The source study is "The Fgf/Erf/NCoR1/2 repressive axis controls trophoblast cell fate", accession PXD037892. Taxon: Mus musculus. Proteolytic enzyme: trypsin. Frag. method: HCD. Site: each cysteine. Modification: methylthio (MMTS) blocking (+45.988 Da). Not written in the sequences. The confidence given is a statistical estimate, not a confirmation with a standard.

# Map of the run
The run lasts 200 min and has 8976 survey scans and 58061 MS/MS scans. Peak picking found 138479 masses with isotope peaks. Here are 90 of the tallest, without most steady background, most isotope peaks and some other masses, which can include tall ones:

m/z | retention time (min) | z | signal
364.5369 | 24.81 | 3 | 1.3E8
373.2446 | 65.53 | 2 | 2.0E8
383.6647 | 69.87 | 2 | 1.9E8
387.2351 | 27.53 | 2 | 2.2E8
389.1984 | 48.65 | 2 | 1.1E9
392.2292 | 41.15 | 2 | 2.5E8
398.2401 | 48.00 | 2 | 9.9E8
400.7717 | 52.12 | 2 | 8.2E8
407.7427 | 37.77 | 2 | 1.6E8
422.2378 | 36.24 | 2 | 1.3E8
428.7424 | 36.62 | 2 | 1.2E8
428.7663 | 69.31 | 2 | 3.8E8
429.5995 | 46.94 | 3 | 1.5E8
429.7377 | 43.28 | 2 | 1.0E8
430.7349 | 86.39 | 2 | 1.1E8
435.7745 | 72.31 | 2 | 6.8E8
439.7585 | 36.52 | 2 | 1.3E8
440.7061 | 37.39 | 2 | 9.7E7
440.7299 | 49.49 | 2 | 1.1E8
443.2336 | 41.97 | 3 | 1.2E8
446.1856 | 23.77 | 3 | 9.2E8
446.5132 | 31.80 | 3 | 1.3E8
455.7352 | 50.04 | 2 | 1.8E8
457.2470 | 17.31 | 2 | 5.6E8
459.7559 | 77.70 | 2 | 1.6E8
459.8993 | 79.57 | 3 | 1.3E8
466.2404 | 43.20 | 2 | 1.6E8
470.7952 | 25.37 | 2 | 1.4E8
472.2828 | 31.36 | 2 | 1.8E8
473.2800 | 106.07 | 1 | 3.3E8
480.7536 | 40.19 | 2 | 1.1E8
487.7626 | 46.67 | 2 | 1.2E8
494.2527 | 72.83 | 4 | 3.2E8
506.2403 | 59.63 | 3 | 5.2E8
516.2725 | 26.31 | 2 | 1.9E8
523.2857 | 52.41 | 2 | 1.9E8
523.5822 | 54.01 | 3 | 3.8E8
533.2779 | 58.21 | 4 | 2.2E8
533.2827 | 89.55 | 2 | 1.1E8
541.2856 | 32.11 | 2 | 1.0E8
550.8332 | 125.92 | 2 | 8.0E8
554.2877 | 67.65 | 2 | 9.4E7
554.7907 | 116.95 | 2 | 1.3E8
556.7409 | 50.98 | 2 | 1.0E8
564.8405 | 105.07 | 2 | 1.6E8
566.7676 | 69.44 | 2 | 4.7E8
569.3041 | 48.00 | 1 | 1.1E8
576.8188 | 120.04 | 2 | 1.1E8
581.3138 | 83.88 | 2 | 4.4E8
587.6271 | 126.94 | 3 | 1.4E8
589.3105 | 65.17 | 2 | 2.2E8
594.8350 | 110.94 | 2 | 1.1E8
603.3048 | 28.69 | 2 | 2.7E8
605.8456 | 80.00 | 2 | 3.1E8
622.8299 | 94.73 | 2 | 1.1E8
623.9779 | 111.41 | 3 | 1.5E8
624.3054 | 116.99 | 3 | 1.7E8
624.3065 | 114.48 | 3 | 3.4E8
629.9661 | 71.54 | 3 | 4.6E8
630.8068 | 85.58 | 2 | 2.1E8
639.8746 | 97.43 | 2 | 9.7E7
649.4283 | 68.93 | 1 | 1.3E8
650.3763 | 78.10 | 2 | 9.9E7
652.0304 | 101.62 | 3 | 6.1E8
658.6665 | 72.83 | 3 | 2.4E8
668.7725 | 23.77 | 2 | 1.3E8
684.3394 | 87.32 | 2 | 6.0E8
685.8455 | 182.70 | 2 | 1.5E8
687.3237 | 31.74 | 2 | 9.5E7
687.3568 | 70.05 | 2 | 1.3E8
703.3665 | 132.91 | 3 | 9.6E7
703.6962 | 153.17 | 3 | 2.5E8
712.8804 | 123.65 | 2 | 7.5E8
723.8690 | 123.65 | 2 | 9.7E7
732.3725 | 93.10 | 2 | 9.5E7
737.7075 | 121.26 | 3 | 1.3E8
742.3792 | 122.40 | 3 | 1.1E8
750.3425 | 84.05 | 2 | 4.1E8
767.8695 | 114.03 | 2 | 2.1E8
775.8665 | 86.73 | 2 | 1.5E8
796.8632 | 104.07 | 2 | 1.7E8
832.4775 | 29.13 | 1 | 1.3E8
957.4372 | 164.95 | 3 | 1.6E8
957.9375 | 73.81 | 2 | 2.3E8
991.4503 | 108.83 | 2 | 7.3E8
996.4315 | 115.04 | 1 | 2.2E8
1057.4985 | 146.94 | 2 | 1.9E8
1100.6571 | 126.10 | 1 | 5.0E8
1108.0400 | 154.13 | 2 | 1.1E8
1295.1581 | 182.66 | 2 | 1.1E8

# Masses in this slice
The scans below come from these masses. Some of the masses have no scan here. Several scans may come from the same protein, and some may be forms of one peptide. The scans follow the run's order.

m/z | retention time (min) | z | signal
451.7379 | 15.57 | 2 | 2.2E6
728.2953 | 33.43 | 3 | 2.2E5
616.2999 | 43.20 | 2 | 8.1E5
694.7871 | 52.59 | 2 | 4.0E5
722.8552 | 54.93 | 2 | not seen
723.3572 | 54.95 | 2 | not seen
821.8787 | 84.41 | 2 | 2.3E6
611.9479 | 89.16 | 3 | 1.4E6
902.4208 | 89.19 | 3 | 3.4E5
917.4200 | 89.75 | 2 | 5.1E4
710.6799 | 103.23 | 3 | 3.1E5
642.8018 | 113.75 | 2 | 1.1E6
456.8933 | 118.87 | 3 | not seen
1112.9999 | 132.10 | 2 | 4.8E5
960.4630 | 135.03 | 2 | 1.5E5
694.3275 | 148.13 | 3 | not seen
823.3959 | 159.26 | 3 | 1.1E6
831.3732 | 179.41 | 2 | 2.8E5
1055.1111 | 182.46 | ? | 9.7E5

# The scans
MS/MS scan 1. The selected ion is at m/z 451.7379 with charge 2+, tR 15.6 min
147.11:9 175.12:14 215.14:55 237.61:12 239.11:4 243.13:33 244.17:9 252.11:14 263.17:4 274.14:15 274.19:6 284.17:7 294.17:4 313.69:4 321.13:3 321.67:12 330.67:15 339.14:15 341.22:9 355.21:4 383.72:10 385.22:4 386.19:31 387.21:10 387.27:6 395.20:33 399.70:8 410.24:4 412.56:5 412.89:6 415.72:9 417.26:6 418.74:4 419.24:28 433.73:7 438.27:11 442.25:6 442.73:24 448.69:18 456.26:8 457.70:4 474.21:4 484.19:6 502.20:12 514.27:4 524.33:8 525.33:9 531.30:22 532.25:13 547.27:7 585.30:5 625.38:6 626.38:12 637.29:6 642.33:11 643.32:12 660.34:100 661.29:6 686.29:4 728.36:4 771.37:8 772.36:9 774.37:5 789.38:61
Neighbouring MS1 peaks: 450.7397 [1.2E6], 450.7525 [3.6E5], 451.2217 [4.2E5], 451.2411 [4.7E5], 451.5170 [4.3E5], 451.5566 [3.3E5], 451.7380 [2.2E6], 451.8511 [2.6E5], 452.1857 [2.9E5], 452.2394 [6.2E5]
Ion assignments:
mz,ion
175.12,y1 +R
417.26,y3 +NK
531.30,y5 +GG
660.34,y6 +E
330.67,y6++
789.38,y7 +E
395.20,y7++
243.13,b2 +IE
728.36,b7
514.27,y5-NH3
642.33,y6-H2O
643.32,y6-NH3
321.67,y6-H2O++
771.37,y7-H2O
772.36,y7-NH3
386.19,y7-H2O++
215.14,a2
442.73,precursor-H2O++
Best match: IEEGGNKR
Estimated confidence: moderate
From: Dystrobrevin beta (Dtnb, O70585), if the peptide is right

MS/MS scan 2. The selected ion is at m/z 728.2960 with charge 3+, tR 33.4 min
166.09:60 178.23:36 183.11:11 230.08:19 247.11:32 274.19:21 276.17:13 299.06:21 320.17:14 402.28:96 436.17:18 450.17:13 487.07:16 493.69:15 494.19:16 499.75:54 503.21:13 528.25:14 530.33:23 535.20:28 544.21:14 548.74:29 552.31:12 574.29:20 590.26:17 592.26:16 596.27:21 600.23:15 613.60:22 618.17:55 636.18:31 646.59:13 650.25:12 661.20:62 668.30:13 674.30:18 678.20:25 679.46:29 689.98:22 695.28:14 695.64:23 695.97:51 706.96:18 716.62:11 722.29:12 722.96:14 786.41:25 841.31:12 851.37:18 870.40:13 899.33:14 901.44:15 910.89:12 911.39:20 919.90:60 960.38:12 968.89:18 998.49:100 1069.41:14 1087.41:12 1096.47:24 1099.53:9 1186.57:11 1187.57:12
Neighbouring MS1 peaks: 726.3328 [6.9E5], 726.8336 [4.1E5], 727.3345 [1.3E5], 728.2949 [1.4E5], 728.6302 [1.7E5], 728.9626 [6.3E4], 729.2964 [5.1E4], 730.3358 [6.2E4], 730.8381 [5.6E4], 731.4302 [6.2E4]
Ion assignments:
mz,ion
402.28,y3 +VRK
1096.47,y9
548.74,y9++
968.89,y16++
247.11,b2 +VM(+15.99)
899.33,b7
450.17,b7++
493.69,b8++ +S
1087.41,b9 +T
544.21,b9++
650.25,b11++ +PD
786.41,y7-H3PO4
901.44,y8-H3PO4
998.49,y9-H3PO4
499.75,y9-H3PO4++
1099.53,y10-H3PO4
590.26,y10-H2O++
1186.57,y11-H3PO4
851.37,y15-H3PO4++
919.90,y16-H3PO4++
960.38,y16-NH3++
183.11,b2-CH4SO
320.17,b3-CH4SO
1069.41,b9-H2O
535.20,b9-H2O++
695.64,precursor-H3PO4+++
706.96,precursor-CH4SO+++
722.29,precursor-H2O+++
494.19,b8++ 13C
695.97,precursor-H3PO4+++ 13C
1187.57,y11-H3PO4 13C
Best match: VM(+15.99)HTQCHSTPDS(+79.97)AEDVRK
Estimated confidence: moderate
From: Alpha-2-HS-glycoprotein (Ahsg, P29699), if the peptide is right

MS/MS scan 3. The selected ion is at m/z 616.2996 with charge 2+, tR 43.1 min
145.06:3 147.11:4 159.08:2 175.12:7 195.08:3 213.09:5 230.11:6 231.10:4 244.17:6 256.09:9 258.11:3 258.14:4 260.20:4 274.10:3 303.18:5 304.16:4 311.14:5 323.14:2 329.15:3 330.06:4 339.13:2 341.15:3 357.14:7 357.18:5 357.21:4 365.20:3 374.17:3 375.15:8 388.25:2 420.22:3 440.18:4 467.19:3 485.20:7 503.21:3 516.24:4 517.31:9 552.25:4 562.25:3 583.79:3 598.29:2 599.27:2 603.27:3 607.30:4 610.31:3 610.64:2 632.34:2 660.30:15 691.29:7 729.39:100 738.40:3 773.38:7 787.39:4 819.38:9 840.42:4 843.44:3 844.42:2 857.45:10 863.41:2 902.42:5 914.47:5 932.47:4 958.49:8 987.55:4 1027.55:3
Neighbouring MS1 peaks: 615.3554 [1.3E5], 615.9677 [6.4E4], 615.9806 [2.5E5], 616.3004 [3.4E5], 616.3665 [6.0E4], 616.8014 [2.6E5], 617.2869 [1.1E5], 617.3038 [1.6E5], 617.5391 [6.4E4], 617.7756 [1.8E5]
Ion assignments:
mz,ion
175.12,y1 +R
303.18,y3 +GA
517.31,y5 +TL
632.34,y6 +D
729.39,y7 +P
365.20,y7++
857.45,y8 +Q
958.49,y9 +T
145.06,b2 +GS
274.10,b3 +E
375.15,b4 +T
503.21,b5 +Q
840.42,y8-NH3
420.22,y8-H2O++
256.09,b3-H2O
357.14,b4-H2O
485.20,b5-H2O
607.30,precursor-H2O++
213.09,internal PD
230.11,internal TQ
231.10,internal ET
341.15,internal QPD
Best match: GSETQPDTLGAR
Estimated confidence: very strong
From: Protein Shroom4 (Shroom4, Q1W617)
Further peaks fit a co-eluting peptide: LRTETQNALKEEEER (3+, m/z 615.98): y2 304.16, y4 562.25, y5 691.29, y6 819.38, b7 843.44, b8 914.47, y7 932.47, b9 1027.55

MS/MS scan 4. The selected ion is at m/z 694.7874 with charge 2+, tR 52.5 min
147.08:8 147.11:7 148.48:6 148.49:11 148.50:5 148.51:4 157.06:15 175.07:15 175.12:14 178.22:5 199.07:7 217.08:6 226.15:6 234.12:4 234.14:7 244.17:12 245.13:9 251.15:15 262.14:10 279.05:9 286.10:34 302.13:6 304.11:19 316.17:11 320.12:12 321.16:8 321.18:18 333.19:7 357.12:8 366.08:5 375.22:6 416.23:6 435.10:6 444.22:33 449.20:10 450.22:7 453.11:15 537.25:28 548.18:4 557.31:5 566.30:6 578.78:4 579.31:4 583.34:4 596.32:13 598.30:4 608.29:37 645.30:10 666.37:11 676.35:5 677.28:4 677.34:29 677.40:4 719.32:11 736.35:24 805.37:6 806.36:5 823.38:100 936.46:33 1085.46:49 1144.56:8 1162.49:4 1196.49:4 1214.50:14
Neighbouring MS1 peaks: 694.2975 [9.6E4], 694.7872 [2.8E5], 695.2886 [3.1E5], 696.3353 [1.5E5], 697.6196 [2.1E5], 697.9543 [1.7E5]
Ion assignments:
mz,ion
147.11,y1 +K
234.14,y2 +S
321.18,y3 +S
450.22,y4 +E
537.25,y5 +S
608.29,y6 +A
736.35,y7 +Q
823.38,y8 +S
936.46,y9 +L
1085.46,y10 +C
1214.50,y11 +E
175.07,b2 +SS
304.11,b3 +E
453.11,b4 +C
719.32,y7-NH3
805.37,y8-H2O
806.36,y8-NH3
1196.49,y11-H2O
157.06,b2-H2O
286.10,b3-H2O
435.10,b4-H2O
548.18,b5-H2O
147.08,a2
199.07,internal SE-H2O
217.08,internal SE
279.05,internal EC
366.08,internal SEC
Best match: SSECLSQASESSK
Estimated confidence: very strong
From: Protein Shroom4 (Shroom4, Q1W617)

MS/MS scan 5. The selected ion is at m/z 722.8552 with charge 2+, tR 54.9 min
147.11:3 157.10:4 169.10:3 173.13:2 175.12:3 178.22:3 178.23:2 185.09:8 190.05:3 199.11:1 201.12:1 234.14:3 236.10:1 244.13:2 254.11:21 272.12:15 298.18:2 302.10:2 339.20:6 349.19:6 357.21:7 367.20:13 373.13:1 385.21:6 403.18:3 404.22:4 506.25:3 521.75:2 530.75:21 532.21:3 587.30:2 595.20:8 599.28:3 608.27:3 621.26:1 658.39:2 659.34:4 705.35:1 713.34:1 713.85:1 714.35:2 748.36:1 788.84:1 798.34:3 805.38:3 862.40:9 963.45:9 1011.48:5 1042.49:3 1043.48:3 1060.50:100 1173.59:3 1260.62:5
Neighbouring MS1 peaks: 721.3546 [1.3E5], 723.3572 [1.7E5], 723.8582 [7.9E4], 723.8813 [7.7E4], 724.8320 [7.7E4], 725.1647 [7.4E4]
Ion assignments:
mz,ion
175.12,y1 +R
404.22,y3 +QT
748.36,y6 +TQD
805.38,y7 +G
862.40,y8 +G
963.45,y9 +T
1060.50,y10 +P
530.75,y10++
1173.59,y11 +L
587.30,y11++
1260.62,y12 +S
185.09,b2 +SP
272.12,b3 +S
385.21,b4 +L
1042.49,y10-H2O
1043.48,y10-NH3
521.75,y10-H2O++
254.11,b3-H2O
367.20,b4-H2O
157.10,a2
244.13,a3
357.21,a4
713.85,precursor-H2O++
714.35,precursor-NH3++
173.13,internal SL-CO
199.11,internal PT
201.12,internal SL
298.18,internal PSL
Best match: SPSLPTGGTQDQTR
Estimated confidence: very strong
From: Protein Shroom4 (Shroom4, Q1W617)

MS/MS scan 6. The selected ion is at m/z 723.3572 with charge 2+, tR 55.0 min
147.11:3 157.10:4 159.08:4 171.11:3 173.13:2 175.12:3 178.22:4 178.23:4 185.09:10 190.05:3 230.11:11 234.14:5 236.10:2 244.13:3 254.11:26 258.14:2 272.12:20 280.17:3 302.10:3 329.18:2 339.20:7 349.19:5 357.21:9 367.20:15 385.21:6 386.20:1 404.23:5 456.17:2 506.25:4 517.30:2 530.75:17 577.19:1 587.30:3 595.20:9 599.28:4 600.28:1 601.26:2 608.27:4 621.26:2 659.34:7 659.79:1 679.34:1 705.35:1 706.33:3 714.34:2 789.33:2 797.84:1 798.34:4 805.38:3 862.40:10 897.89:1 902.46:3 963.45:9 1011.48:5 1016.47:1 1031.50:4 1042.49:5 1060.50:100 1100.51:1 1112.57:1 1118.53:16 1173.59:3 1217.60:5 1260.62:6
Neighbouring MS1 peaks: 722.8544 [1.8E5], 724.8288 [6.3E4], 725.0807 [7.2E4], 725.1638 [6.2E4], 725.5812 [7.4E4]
Ion assignments:
mz,ion
175.12,y1 +R
404.23,y3 +QT
805.38,y7
862.40,y8 +G
963.45,y9 +T
1060.50,y10 +P
530.75,y10++
1173.59,y11 +L
587.30,y11++
1260.62,y12 +S
679.34,y13++ +P
185.09,b2 +SP
272.12,b3 +S
385.21,b4 +L
1042.49,y10-H2O
254.11,b3-H2O
367.20,b4-H2O
157.10,a2
244.13,a3
357.21,a4
714.34,precursor-NH3++
159.08,internal TG
230.11,internal TQ
Best match: SPSLPTGGTQDQTR selected as M+1
Estimated confidence: very strong
From: Protein Shroom4 (Shroom4, Q1W617)

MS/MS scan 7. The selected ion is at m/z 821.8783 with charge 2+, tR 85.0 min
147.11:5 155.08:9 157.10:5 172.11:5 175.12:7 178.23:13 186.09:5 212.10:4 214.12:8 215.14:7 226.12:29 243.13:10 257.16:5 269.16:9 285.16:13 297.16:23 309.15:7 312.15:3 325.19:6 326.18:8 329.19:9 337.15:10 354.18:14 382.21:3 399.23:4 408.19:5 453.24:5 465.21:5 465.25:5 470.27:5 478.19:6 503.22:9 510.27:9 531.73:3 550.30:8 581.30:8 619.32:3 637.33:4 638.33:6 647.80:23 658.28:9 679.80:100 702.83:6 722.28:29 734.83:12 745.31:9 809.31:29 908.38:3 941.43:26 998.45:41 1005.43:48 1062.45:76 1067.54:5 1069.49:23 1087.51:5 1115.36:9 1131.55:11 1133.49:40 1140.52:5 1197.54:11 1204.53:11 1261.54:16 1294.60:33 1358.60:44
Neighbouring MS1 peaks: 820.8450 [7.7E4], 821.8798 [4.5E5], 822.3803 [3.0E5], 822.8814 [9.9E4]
Ion assignments:
mz,ion
175.12,y1 +R
329.19,y3 +PG
478.19,y4 +C
722.28,y6 +PM(+15.99)
809.31,y7 +S
908.38,y8 +V
1005.43,y9 +P
503.22,y9++
1062.45,y10 +G
531.73,y10++
1133.49,y11 +A
1204.53,y12 +A
1261.54,y13 +G
1358.60,y14 +P
679.80,y14++
157.10,b2 +VG
285.16,b3 +Q
382.21,b4 +P
510.27,b6 +GA
581.30,b7 +A
638.33,b8 +G
658.28,y6-CH4SO
745.31,y7-CH4SO
941.43,y9-CH4SO
998.45,y10-CH4SO
1069.49,y11-CH4SO
1140.52,y12-CH4SO
1197.54,y13-CH4SO
1294.60,y14-CH4SO
647.80,y14-CH4SO++
734.83,y15-H2O++
257.16,a3
155.08,internal PG
186.09,internal GQ
226.12,internal QP
297.16,internal PGAA
325.19,internal AGPV
354.18,internal QPGA
Best match: VGQPGAAGPVSPM(+15.99)CPGR
Estimated confidence: very strong
From: Alpha-2-HS-glycoprotein (Ahsg, P29699)

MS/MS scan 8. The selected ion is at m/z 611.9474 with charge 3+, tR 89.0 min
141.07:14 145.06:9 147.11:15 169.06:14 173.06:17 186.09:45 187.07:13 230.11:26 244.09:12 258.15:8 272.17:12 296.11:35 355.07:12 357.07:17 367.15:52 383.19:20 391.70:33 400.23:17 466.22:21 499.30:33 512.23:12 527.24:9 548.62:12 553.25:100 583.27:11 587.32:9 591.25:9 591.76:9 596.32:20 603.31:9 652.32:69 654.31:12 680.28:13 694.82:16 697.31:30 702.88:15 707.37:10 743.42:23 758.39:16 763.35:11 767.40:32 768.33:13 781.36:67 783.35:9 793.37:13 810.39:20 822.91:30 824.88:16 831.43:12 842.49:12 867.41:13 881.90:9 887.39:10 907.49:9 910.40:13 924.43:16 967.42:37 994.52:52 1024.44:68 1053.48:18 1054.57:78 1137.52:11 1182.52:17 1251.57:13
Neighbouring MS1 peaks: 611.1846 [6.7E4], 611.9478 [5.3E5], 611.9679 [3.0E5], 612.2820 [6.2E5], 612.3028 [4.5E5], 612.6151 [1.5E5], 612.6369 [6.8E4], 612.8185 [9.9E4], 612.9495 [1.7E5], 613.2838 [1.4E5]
Ion assignments:
mz,ion
147.11,y1 +K
296.11,y2 +C
367.15,y3 +A
466.22,y4 +V
553.25,y5 +S
652.32,y6 +V
781.36,y7 +E
910.40,y8 +E
967.42,y9 +G
1024.44,y10 +G
1137.52,y11 +L
1251.57,y12 +N
694.82,y13++ +H
768.33,y14++ +M(+15.99)
824.88,y15++ +L
881.90,y16++ +N
186.09,b2 +AN
583.27,b5 +LM(+15.99)H
697.31,b6 +N
810.39,b7 +L
867.41,b8 +G
924.43,b9 +G
1053.48,b10 +E
527.24,b10++
1182.52,b11 +E
591.76,b11++
763.35,y7-H2O
169.06,b2-NH3
680.28,b6-NH3
793.37,b7-NH3
187.07,internal GE
244.09,internal GGE
258.15,internal SVA
512.23,internal NLM(+15.99)H
Best match: ANLM(+15.99)HNLGGEEVSVACK
Estimated confidence: very strong
From: Alpha-2-HS-glycoprotein (Ahsg, P29699)
Further peaks fit a co-eluting peptide: GDQENVHPDVMLVQPR (3+, m/z 611.97): b2 173.06, y2 272.17, y3 400.23, y4 499.30, y6 743.42, y7 842.49, y9 1054.57

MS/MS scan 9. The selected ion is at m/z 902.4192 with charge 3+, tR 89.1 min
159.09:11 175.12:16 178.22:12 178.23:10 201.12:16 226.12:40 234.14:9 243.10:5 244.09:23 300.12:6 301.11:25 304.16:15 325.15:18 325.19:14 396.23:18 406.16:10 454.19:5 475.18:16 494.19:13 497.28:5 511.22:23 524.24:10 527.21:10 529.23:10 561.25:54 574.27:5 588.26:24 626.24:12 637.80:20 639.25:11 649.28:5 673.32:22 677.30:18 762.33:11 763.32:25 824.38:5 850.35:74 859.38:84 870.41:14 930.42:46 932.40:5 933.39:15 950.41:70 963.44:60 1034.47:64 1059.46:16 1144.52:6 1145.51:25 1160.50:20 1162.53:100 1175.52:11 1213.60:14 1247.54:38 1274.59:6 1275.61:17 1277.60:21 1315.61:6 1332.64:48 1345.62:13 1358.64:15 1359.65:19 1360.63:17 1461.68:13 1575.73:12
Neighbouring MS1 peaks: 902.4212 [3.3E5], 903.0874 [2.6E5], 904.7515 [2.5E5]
Ion assignments:
mz,ion
234.14,y2 +SK
561.25,y5 +PDD
762.33,y7 +SN
859.38,y8 +P
930.42,y9 +A
1059.46,y10 +E
1160.50,y11 +T
1247.54,y12 +S
1360.63,y13 +L
950.41,b8
524.24,b9++ +P
1175.52,b10 +Q
588.26,b10++
1274.59,b11 +V
637.80,b11++
1345.62,b12 +A
673.32,b12++
932.40,b8-H2O
933.39,b8-NH3
325.19,internal PQV
396.23,internal PQVA
511.22,internal PSNPD
626.24,internal PSNPDD
677.30,internal PEHNAQ
159.09,W immonium
Best match: WSPEHNAQPQVALSTEAPSNPDDSK
Estimated confidence: very strong
From: Protein Shroom4 (Shroom4, Q1W617)

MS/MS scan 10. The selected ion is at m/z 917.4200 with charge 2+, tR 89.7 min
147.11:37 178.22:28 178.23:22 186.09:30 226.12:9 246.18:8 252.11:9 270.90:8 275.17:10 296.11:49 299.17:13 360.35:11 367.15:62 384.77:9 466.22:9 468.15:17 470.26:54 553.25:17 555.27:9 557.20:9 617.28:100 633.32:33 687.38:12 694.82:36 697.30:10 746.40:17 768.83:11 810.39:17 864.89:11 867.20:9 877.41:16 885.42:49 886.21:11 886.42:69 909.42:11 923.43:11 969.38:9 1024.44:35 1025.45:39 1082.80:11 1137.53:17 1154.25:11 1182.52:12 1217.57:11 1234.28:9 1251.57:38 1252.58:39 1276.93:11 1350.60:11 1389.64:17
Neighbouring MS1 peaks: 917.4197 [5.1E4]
The same neutral mass as scan 8, at another charge. The peaks in common include scan 8's y2, y3, y4, y5, y10, y11, y12 and y13++.
Ion assignments:
mz,ion
147.11,y1 +K
296.11,y2 +C
367.15,y3 +A
466.22,y4 +V
553.25,y5 +S
1024.44,y10
1137.53,y11 +L
1251.57,y12 +N
694.82,y13++ +H
186.09,b2 +AN
299.17,b3 +L
697.30,b6 +M(+15.99)HN
810.39,b7 +L
1182.52,b11
617.28,y12-H2O++
746.40,b7-CH4SO
1350.60,b13-H2O
885.42,precursor-CH4SO++
252.11,internal HN
1025.45,y10 13C
1252.58,y12 13C
Best match: ANLM(+15.99)HNLGGEEVSVACK
Estimated confidence: very strong
From: Alpha-2-HS-glycoprotein (Ahsg, P29699)

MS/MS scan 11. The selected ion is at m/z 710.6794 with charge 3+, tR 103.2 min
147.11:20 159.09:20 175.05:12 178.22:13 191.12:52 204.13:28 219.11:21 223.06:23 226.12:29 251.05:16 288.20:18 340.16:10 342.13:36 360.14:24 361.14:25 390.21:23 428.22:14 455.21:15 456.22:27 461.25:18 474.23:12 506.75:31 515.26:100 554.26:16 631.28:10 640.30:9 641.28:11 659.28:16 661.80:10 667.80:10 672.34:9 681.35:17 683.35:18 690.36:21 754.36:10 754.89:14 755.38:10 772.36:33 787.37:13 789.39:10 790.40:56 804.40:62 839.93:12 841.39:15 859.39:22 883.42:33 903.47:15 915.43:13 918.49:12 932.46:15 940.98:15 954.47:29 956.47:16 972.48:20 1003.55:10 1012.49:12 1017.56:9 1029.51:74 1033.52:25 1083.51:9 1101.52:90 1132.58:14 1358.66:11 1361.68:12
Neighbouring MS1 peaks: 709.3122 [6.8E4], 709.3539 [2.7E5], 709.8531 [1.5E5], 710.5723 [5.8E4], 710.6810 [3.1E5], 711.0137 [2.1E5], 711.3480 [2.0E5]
Ion assignments:
mz,ion
147.11,y1 +K
204.13,y2 +G
390.21,y3 +W
461.25,y4 +A
690.36,y6 +TQ
804.40,y7 +N
932.46,y8 +Q
1029.51,y9 +P
515.26,y9++
956.47,y17++
219.11,b2 +AF
659.28,b6
772.36,b7 +I
859.39,b8 +S
972.48,b9 +L
1101.52,b10 +E
672.34,y6-H2O
787.37,y7-NH3
915.43,y8-NH3
1012.49,y9-NH3
506.75,y9-NH3++
841.39,b8-H2O
954.47,b9-H2O
1083.51,b10-H2O
191.12,a2
631.28,a6
226.12,internal PQ
340.16,internal PQN
640.30,internal PQNTQA
159.09,W immonium
Best match: AFSESHISLEPQNTQAWGK
Estimated confidence: very strong
From: Protein Shroom4 (Shroom4, Q1W617)

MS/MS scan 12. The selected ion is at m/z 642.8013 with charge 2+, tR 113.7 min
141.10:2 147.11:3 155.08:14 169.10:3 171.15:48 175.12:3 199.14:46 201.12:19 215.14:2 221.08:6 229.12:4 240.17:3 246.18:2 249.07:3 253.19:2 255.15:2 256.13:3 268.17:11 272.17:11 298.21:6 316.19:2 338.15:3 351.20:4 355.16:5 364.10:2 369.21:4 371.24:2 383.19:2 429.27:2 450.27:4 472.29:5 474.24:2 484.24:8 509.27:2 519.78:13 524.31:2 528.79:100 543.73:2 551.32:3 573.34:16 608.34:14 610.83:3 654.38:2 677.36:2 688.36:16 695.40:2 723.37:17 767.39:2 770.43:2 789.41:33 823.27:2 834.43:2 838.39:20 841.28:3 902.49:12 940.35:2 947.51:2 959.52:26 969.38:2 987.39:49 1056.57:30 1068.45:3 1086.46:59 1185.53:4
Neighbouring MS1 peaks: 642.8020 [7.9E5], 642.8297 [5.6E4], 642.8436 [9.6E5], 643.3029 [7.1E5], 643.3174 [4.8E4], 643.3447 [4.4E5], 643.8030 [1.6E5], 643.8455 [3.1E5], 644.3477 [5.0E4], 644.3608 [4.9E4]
Ion assignments:
mz,ion
147.11,y1 +K
246.18,y2 +V
450.27,y4 +GF
551.32,y5 +T
608.34,y6 +G
723.37,y7 +N(+0.98)
838.39,y8 +D
987.39,y9 +C
1086.46,y10 +V
543.73,y10++
1185.53,y11 +V
199.14,b2 +VV
298.21,b3 +V
969.38,y9-H2O
1068.45,y10-H2O
171.15,a2
221.08,internal VC-CO
249.07,internal VC
364.10,internal VCD
Best match: VVVCDN(+0.98)GTGFVK
Estimated confidence: very strong
From: Actin-related protein 2 (Actr2, P61161)

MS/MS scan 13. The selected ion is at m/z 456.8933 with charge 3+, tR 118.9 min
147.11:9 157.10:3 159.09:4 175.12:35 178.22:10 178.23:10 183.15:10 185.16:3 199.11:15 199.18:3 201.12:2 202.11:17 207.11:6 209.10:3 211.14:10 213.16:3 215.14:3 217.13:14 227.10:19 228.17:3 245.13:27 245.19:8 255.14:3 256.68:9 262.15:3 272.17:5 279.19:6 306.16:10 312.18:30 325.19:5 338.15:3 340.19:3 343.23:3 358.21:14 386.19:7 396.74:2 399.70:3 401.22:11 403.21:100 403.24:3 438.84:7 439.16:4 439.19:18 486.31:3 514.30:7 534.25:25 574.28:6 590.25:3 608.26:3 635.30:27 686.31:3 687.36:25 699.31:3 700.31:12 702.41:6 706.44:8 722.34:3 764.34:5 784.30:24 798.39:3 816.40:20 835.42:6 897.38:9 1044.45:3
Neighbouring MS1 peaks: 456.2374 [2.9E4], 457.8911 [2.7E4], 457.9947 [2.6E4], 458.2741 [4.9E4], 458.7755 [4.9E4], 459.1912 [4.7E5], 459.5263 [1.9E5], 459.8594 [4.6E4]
Ion assignments:
mz,ion
175.12,y1 +R
306.16,y2 +M
403.21,y3 +P
202.11,y3++
534.25,y4 +M
635.30,y5 +T
784.30,y6 +C
897.38,y7 +I
1044.45,y8 +F
228.17,b2 +VK
835.42,b7
386.19,y3-NH3
211.14,b2-NH3
217.13,internal PF-CO
245.13,internal PF
358.21,internal PFI
486.31,internal KPFI
608.26,internal PFICT
Best match: VKPFICTMPMR
Estimated confidence: very strong
From: Cilia- and flagella-associated protein 20 (Cfap20, Q8BTU1)

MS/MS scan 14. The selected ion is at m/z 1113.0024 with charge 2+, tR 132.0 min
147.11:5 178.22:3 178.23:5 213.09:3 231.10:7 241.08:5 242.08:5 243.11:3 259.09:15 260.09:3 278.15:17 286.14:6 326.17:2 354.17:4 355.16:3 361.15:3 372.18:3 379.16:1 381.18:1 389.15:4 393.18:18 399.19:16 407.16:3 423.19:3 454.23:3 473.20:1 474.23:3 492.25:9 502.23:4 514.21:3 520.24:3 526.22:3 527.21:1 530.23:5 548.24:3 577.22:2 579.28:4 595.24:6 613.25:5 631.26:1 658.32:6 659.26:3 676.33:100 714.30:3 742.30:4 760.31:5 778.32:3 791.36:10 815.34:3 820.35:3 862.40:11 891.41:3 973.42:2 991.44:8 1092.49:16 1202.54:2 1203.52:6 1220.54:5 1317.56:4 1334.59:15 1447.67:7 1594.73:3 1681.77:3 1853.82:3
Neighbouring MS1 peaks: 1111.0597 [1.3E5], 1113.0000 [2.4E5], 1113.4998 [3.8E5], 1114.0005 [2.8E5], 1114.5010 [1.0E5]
Ion assignments: none made
Best match: unidentified

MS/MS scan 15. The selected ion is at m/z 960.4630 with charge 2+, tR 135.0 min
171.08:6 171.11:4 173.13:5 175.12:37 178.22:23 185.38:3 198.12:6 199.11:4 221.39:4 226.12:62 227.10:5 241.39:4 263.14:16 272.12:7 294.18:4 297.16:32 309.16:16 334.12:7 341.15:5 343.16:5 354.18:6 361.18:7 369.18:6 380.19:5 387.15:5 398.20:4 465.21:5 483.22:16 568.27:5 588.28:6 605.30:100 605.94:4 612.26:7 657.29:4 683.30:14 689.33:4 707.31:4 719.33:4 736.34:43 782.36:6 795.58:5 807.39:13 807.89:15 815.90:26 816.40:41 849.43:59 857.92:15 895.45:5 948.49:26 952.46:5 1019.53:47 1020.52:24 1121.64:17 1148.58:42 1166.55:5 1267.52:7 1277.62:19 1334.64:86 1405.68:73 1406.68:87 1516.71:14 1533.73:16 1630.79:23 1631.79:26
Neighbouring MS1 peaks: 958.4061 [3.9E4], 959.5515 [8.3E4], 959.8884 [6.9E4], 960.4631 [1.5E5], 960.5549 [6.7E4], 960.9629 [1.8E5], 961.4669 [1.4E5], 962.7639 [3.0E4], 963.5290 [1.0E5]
Ion assignments:
mz,ion
175.12,y1 +R
361.18,y3 +AD
605.30,y5 +PF
736.34,y6 +M
849.43,y7 +L
948.49,y8 +V
1019.53,y9 +A
1148.58,y10 +E
1277.62,y11 +E
1334.64,y12 +G
1405.68,y13 +A
1533.73,y14 +Q
815.90,y15++ +P
1630.79,b16
588.28,y5-NH3
1516.71,y14-NH3
807.39,y15-NH3++
171.08,b2-H2O
272.12,b3-H2O
369.18,b4-H2O
568.27,b6-H2O
171.11,internal AV
198.12,internal PQ-CO
199.11,internal TP
226.12,internal PQ
297.16,internal PQA
354.18,internal PQAG
387.15,internal AGEE
398.20,internal TPQA
483.22,internal PQAGE
612.26,internal PQAGEE
807.89,y15-NH3++ 13C
816.40,y15++ 13C
1406.68,y13 13C
1631.79,b16 13C
Best match: TSTPQAGEEAVLMPFADR
Estimated confidence: very strong
From: Protein Shroom4 (Shroom4, Q1W617)

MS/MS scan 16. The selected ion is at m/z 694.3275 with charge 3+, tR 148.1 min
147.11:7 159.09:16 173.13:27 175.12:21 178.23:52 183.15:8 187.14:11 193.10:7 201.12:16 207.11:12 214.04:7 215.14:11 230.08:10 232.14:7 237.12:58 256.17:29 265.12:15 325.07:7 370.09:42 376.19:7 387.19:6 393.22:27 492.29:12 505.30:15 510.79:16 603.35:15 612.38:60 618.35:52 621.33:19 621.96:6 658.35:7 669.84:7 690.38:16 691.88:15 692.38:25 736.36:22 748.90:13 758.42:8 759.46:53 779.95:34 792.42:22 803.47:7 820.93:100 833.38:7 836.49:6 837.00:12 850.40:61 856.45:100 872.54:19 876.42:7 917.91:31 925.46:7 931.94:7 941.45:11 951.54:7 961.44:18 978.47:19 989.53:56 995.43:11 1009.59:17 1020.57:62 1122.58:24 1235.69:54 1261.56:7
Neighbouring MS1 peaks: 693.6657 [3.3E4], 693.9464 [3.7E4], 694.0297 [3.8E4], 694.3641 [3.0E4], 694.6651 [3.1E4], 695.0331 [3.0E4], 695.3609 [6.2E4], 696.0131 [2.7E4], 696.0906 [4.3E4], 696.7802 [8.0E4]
Ion assignments:
mz,ion
175.12,y1 +R
232.14,y2 +G
612.38,y6
759.46,y7 +F
872.54,y8 +I
1009.59,y9 +H
505.30,y9++
1235.69,y11 +PE
618.35,y11++
691.88,y12++ +F
748.90,y13++ +N
792.42,y14++ +S
820.93,y15++ +G
856.45,y16++ +A
370.09,b3 +CGY
692.38,y12++ 13C
Best match: CGYAGSNFPEHIFPALVGR
Estimated confidence: very strong
From: Actin-related protein 2 (Actr2, P61161)

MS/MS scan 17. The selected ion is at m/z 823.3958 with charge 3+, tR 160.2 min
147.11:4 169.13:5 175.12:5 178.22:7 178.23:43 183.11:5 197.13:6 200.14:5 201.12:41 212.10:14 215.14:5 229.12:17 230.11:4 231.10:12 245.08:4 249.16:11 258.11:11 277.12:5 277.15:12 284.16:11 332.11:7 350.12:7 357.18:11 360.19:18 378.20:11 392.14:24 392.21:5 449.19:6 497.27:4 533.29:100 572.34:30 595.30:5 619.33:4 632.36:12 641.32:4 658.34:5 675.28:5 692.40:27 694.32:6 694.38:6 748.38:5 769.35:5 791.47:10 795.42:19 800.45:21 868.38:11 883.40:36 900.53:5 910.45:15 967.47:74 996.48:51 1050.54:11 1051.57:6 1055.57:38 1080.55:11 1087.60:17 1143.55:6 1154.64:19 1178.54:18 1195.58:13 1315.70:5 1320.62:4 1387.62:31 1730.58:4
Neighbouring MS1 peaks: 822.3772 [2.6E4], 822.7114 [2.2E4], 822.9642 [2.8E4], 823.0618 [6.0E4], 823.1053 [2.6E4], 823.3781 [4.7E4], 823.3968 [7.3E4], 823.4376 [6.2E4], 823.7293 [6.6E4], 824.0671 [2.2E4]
Ion assignments: none made
Best match: not identified

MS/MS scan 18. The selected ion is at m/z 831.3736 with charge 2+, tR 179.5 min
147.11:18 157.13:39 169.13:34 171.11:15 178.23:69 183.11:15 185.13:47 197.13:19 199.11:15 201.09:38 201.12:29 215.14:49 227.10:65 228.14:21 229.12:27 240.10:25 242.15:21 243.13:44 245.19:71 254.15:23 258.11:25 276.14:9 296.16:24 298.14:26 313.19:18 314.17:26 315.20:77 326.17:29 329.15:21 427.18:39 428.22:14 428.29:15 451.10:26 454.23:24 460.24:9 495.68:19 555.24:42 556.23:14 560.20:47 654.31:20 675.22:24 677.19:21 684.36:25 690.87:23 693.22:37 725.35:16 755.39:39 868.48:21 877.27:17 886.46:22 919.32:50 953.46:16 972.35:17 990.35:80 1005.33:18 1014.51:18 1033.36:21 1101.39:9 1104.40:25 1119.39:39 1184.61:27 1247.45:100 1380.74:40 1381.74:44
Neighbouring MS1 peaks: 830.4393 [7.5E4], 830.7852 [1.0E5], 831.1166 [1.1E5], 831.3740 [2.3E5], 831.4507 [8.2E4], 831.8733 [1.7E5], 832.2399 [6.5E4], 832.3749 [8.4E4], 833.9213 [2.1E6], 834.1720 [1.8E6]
Ion assignments:
mz,ion
245.19,y2 +LL
243.13,b2 +EL
314.17,b3 +A
693.22,b6 +CDD
919.32,b8 +PE
990.35,b9 +A
1119.39,b10 +E
1247.45,b11 +Q
296.16,b3-H2O
675.22,b6-H2O
972.35,b9-H2O
1101.39,b10-H2O
215.14,a2
298.14,internal PEA
329.15,internal AEQ
427.18,internal PEAE
428.22,internal AEQV
451.10,internal ACDD
555.24,internal PEAEQ
654.31,internal PEAEQV
Best match: ELACDDPEAEQVALL
Estimated confidence: very strong
From: Alpha-2-HS-glycoprotein (Ahsg, P29699)

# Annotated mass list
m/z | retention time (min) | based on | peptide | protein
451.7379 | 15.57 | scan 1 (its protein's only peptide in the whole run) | IEEGGNKR (uncertain) | Dtnb, if the peptide is right (rests on one peptide)
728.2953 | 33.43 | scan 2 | VM(+15.99)HTQCHSTPDS(+79.97)AEDVRK (uncertain) | Ahsg, if the peptide is right
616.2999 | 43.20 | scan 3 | GSETQPDTLGAR | Shroom4
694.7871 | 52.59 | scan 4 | SSECLSQASESSK | Shroom4
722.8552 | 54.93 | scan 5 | SPSLPTGGTQDQTR | Shroom4
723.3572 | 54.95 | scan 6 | SPSLPTGGTQDQTR selected as M+1 | Shroom4
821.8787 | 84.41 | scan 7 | VGQPGAAGPVSPM(+15.99)CPGR | Ahsg
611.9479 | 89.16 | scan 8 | ANLM(+15.99)HNLGGEEVSVACK | Ahsg
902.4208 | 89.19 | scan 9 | WSPEHNAQPQVALSTEAPSNPDDSK | Shroom4
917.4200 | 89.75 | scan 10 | ANLM(+15.99)HNLGGEEVSVACK | Ahsg
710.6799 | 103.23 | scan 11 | AFSESHISLEPQNTQAWGK | Shroom4
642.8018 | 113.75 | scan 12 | VVVCDN(+0.98)GTGFVK | Actr2
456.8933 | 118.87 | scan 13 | VKPFICTMPMR | Cfap20
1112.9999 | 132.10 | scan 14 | unknown | -
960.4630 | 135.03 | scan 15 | TSTPQAGEEAVLMPFADR | Shroom4
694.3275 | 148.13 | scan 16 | CGYAGSNFPEHIFPALVGR | Actr2
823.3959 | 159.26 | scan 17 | unknown | -
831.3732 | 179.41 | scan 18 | ELACDDPEAEQVALL | Ahsg
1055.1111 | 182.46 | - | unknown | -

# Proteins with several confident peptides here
- Scans 3, 4, 5, 6, 9, 11 and 15: 6 peptides of Protein Shroom4 (Shroom4, Q1W617). These scans cover residues 460-473, 657-669, 721-745, 749-766, 1048-1066 and 1075-1086 of its 1475 residues.
- Scans 7, 8, 10 and 18: 3 peptides of Alpha-2-HS-glycoprotein (Ahsg, P29699). These scans cover residues 29-43, 232-248 and 323-339 of its 345 residues. Scan 2 may belong here too.
- Scans 12 and 16: 2 peptides of Actin-related protein 2 (Actr2, P61161). These scans cover residues 8-38 of its 394 residues.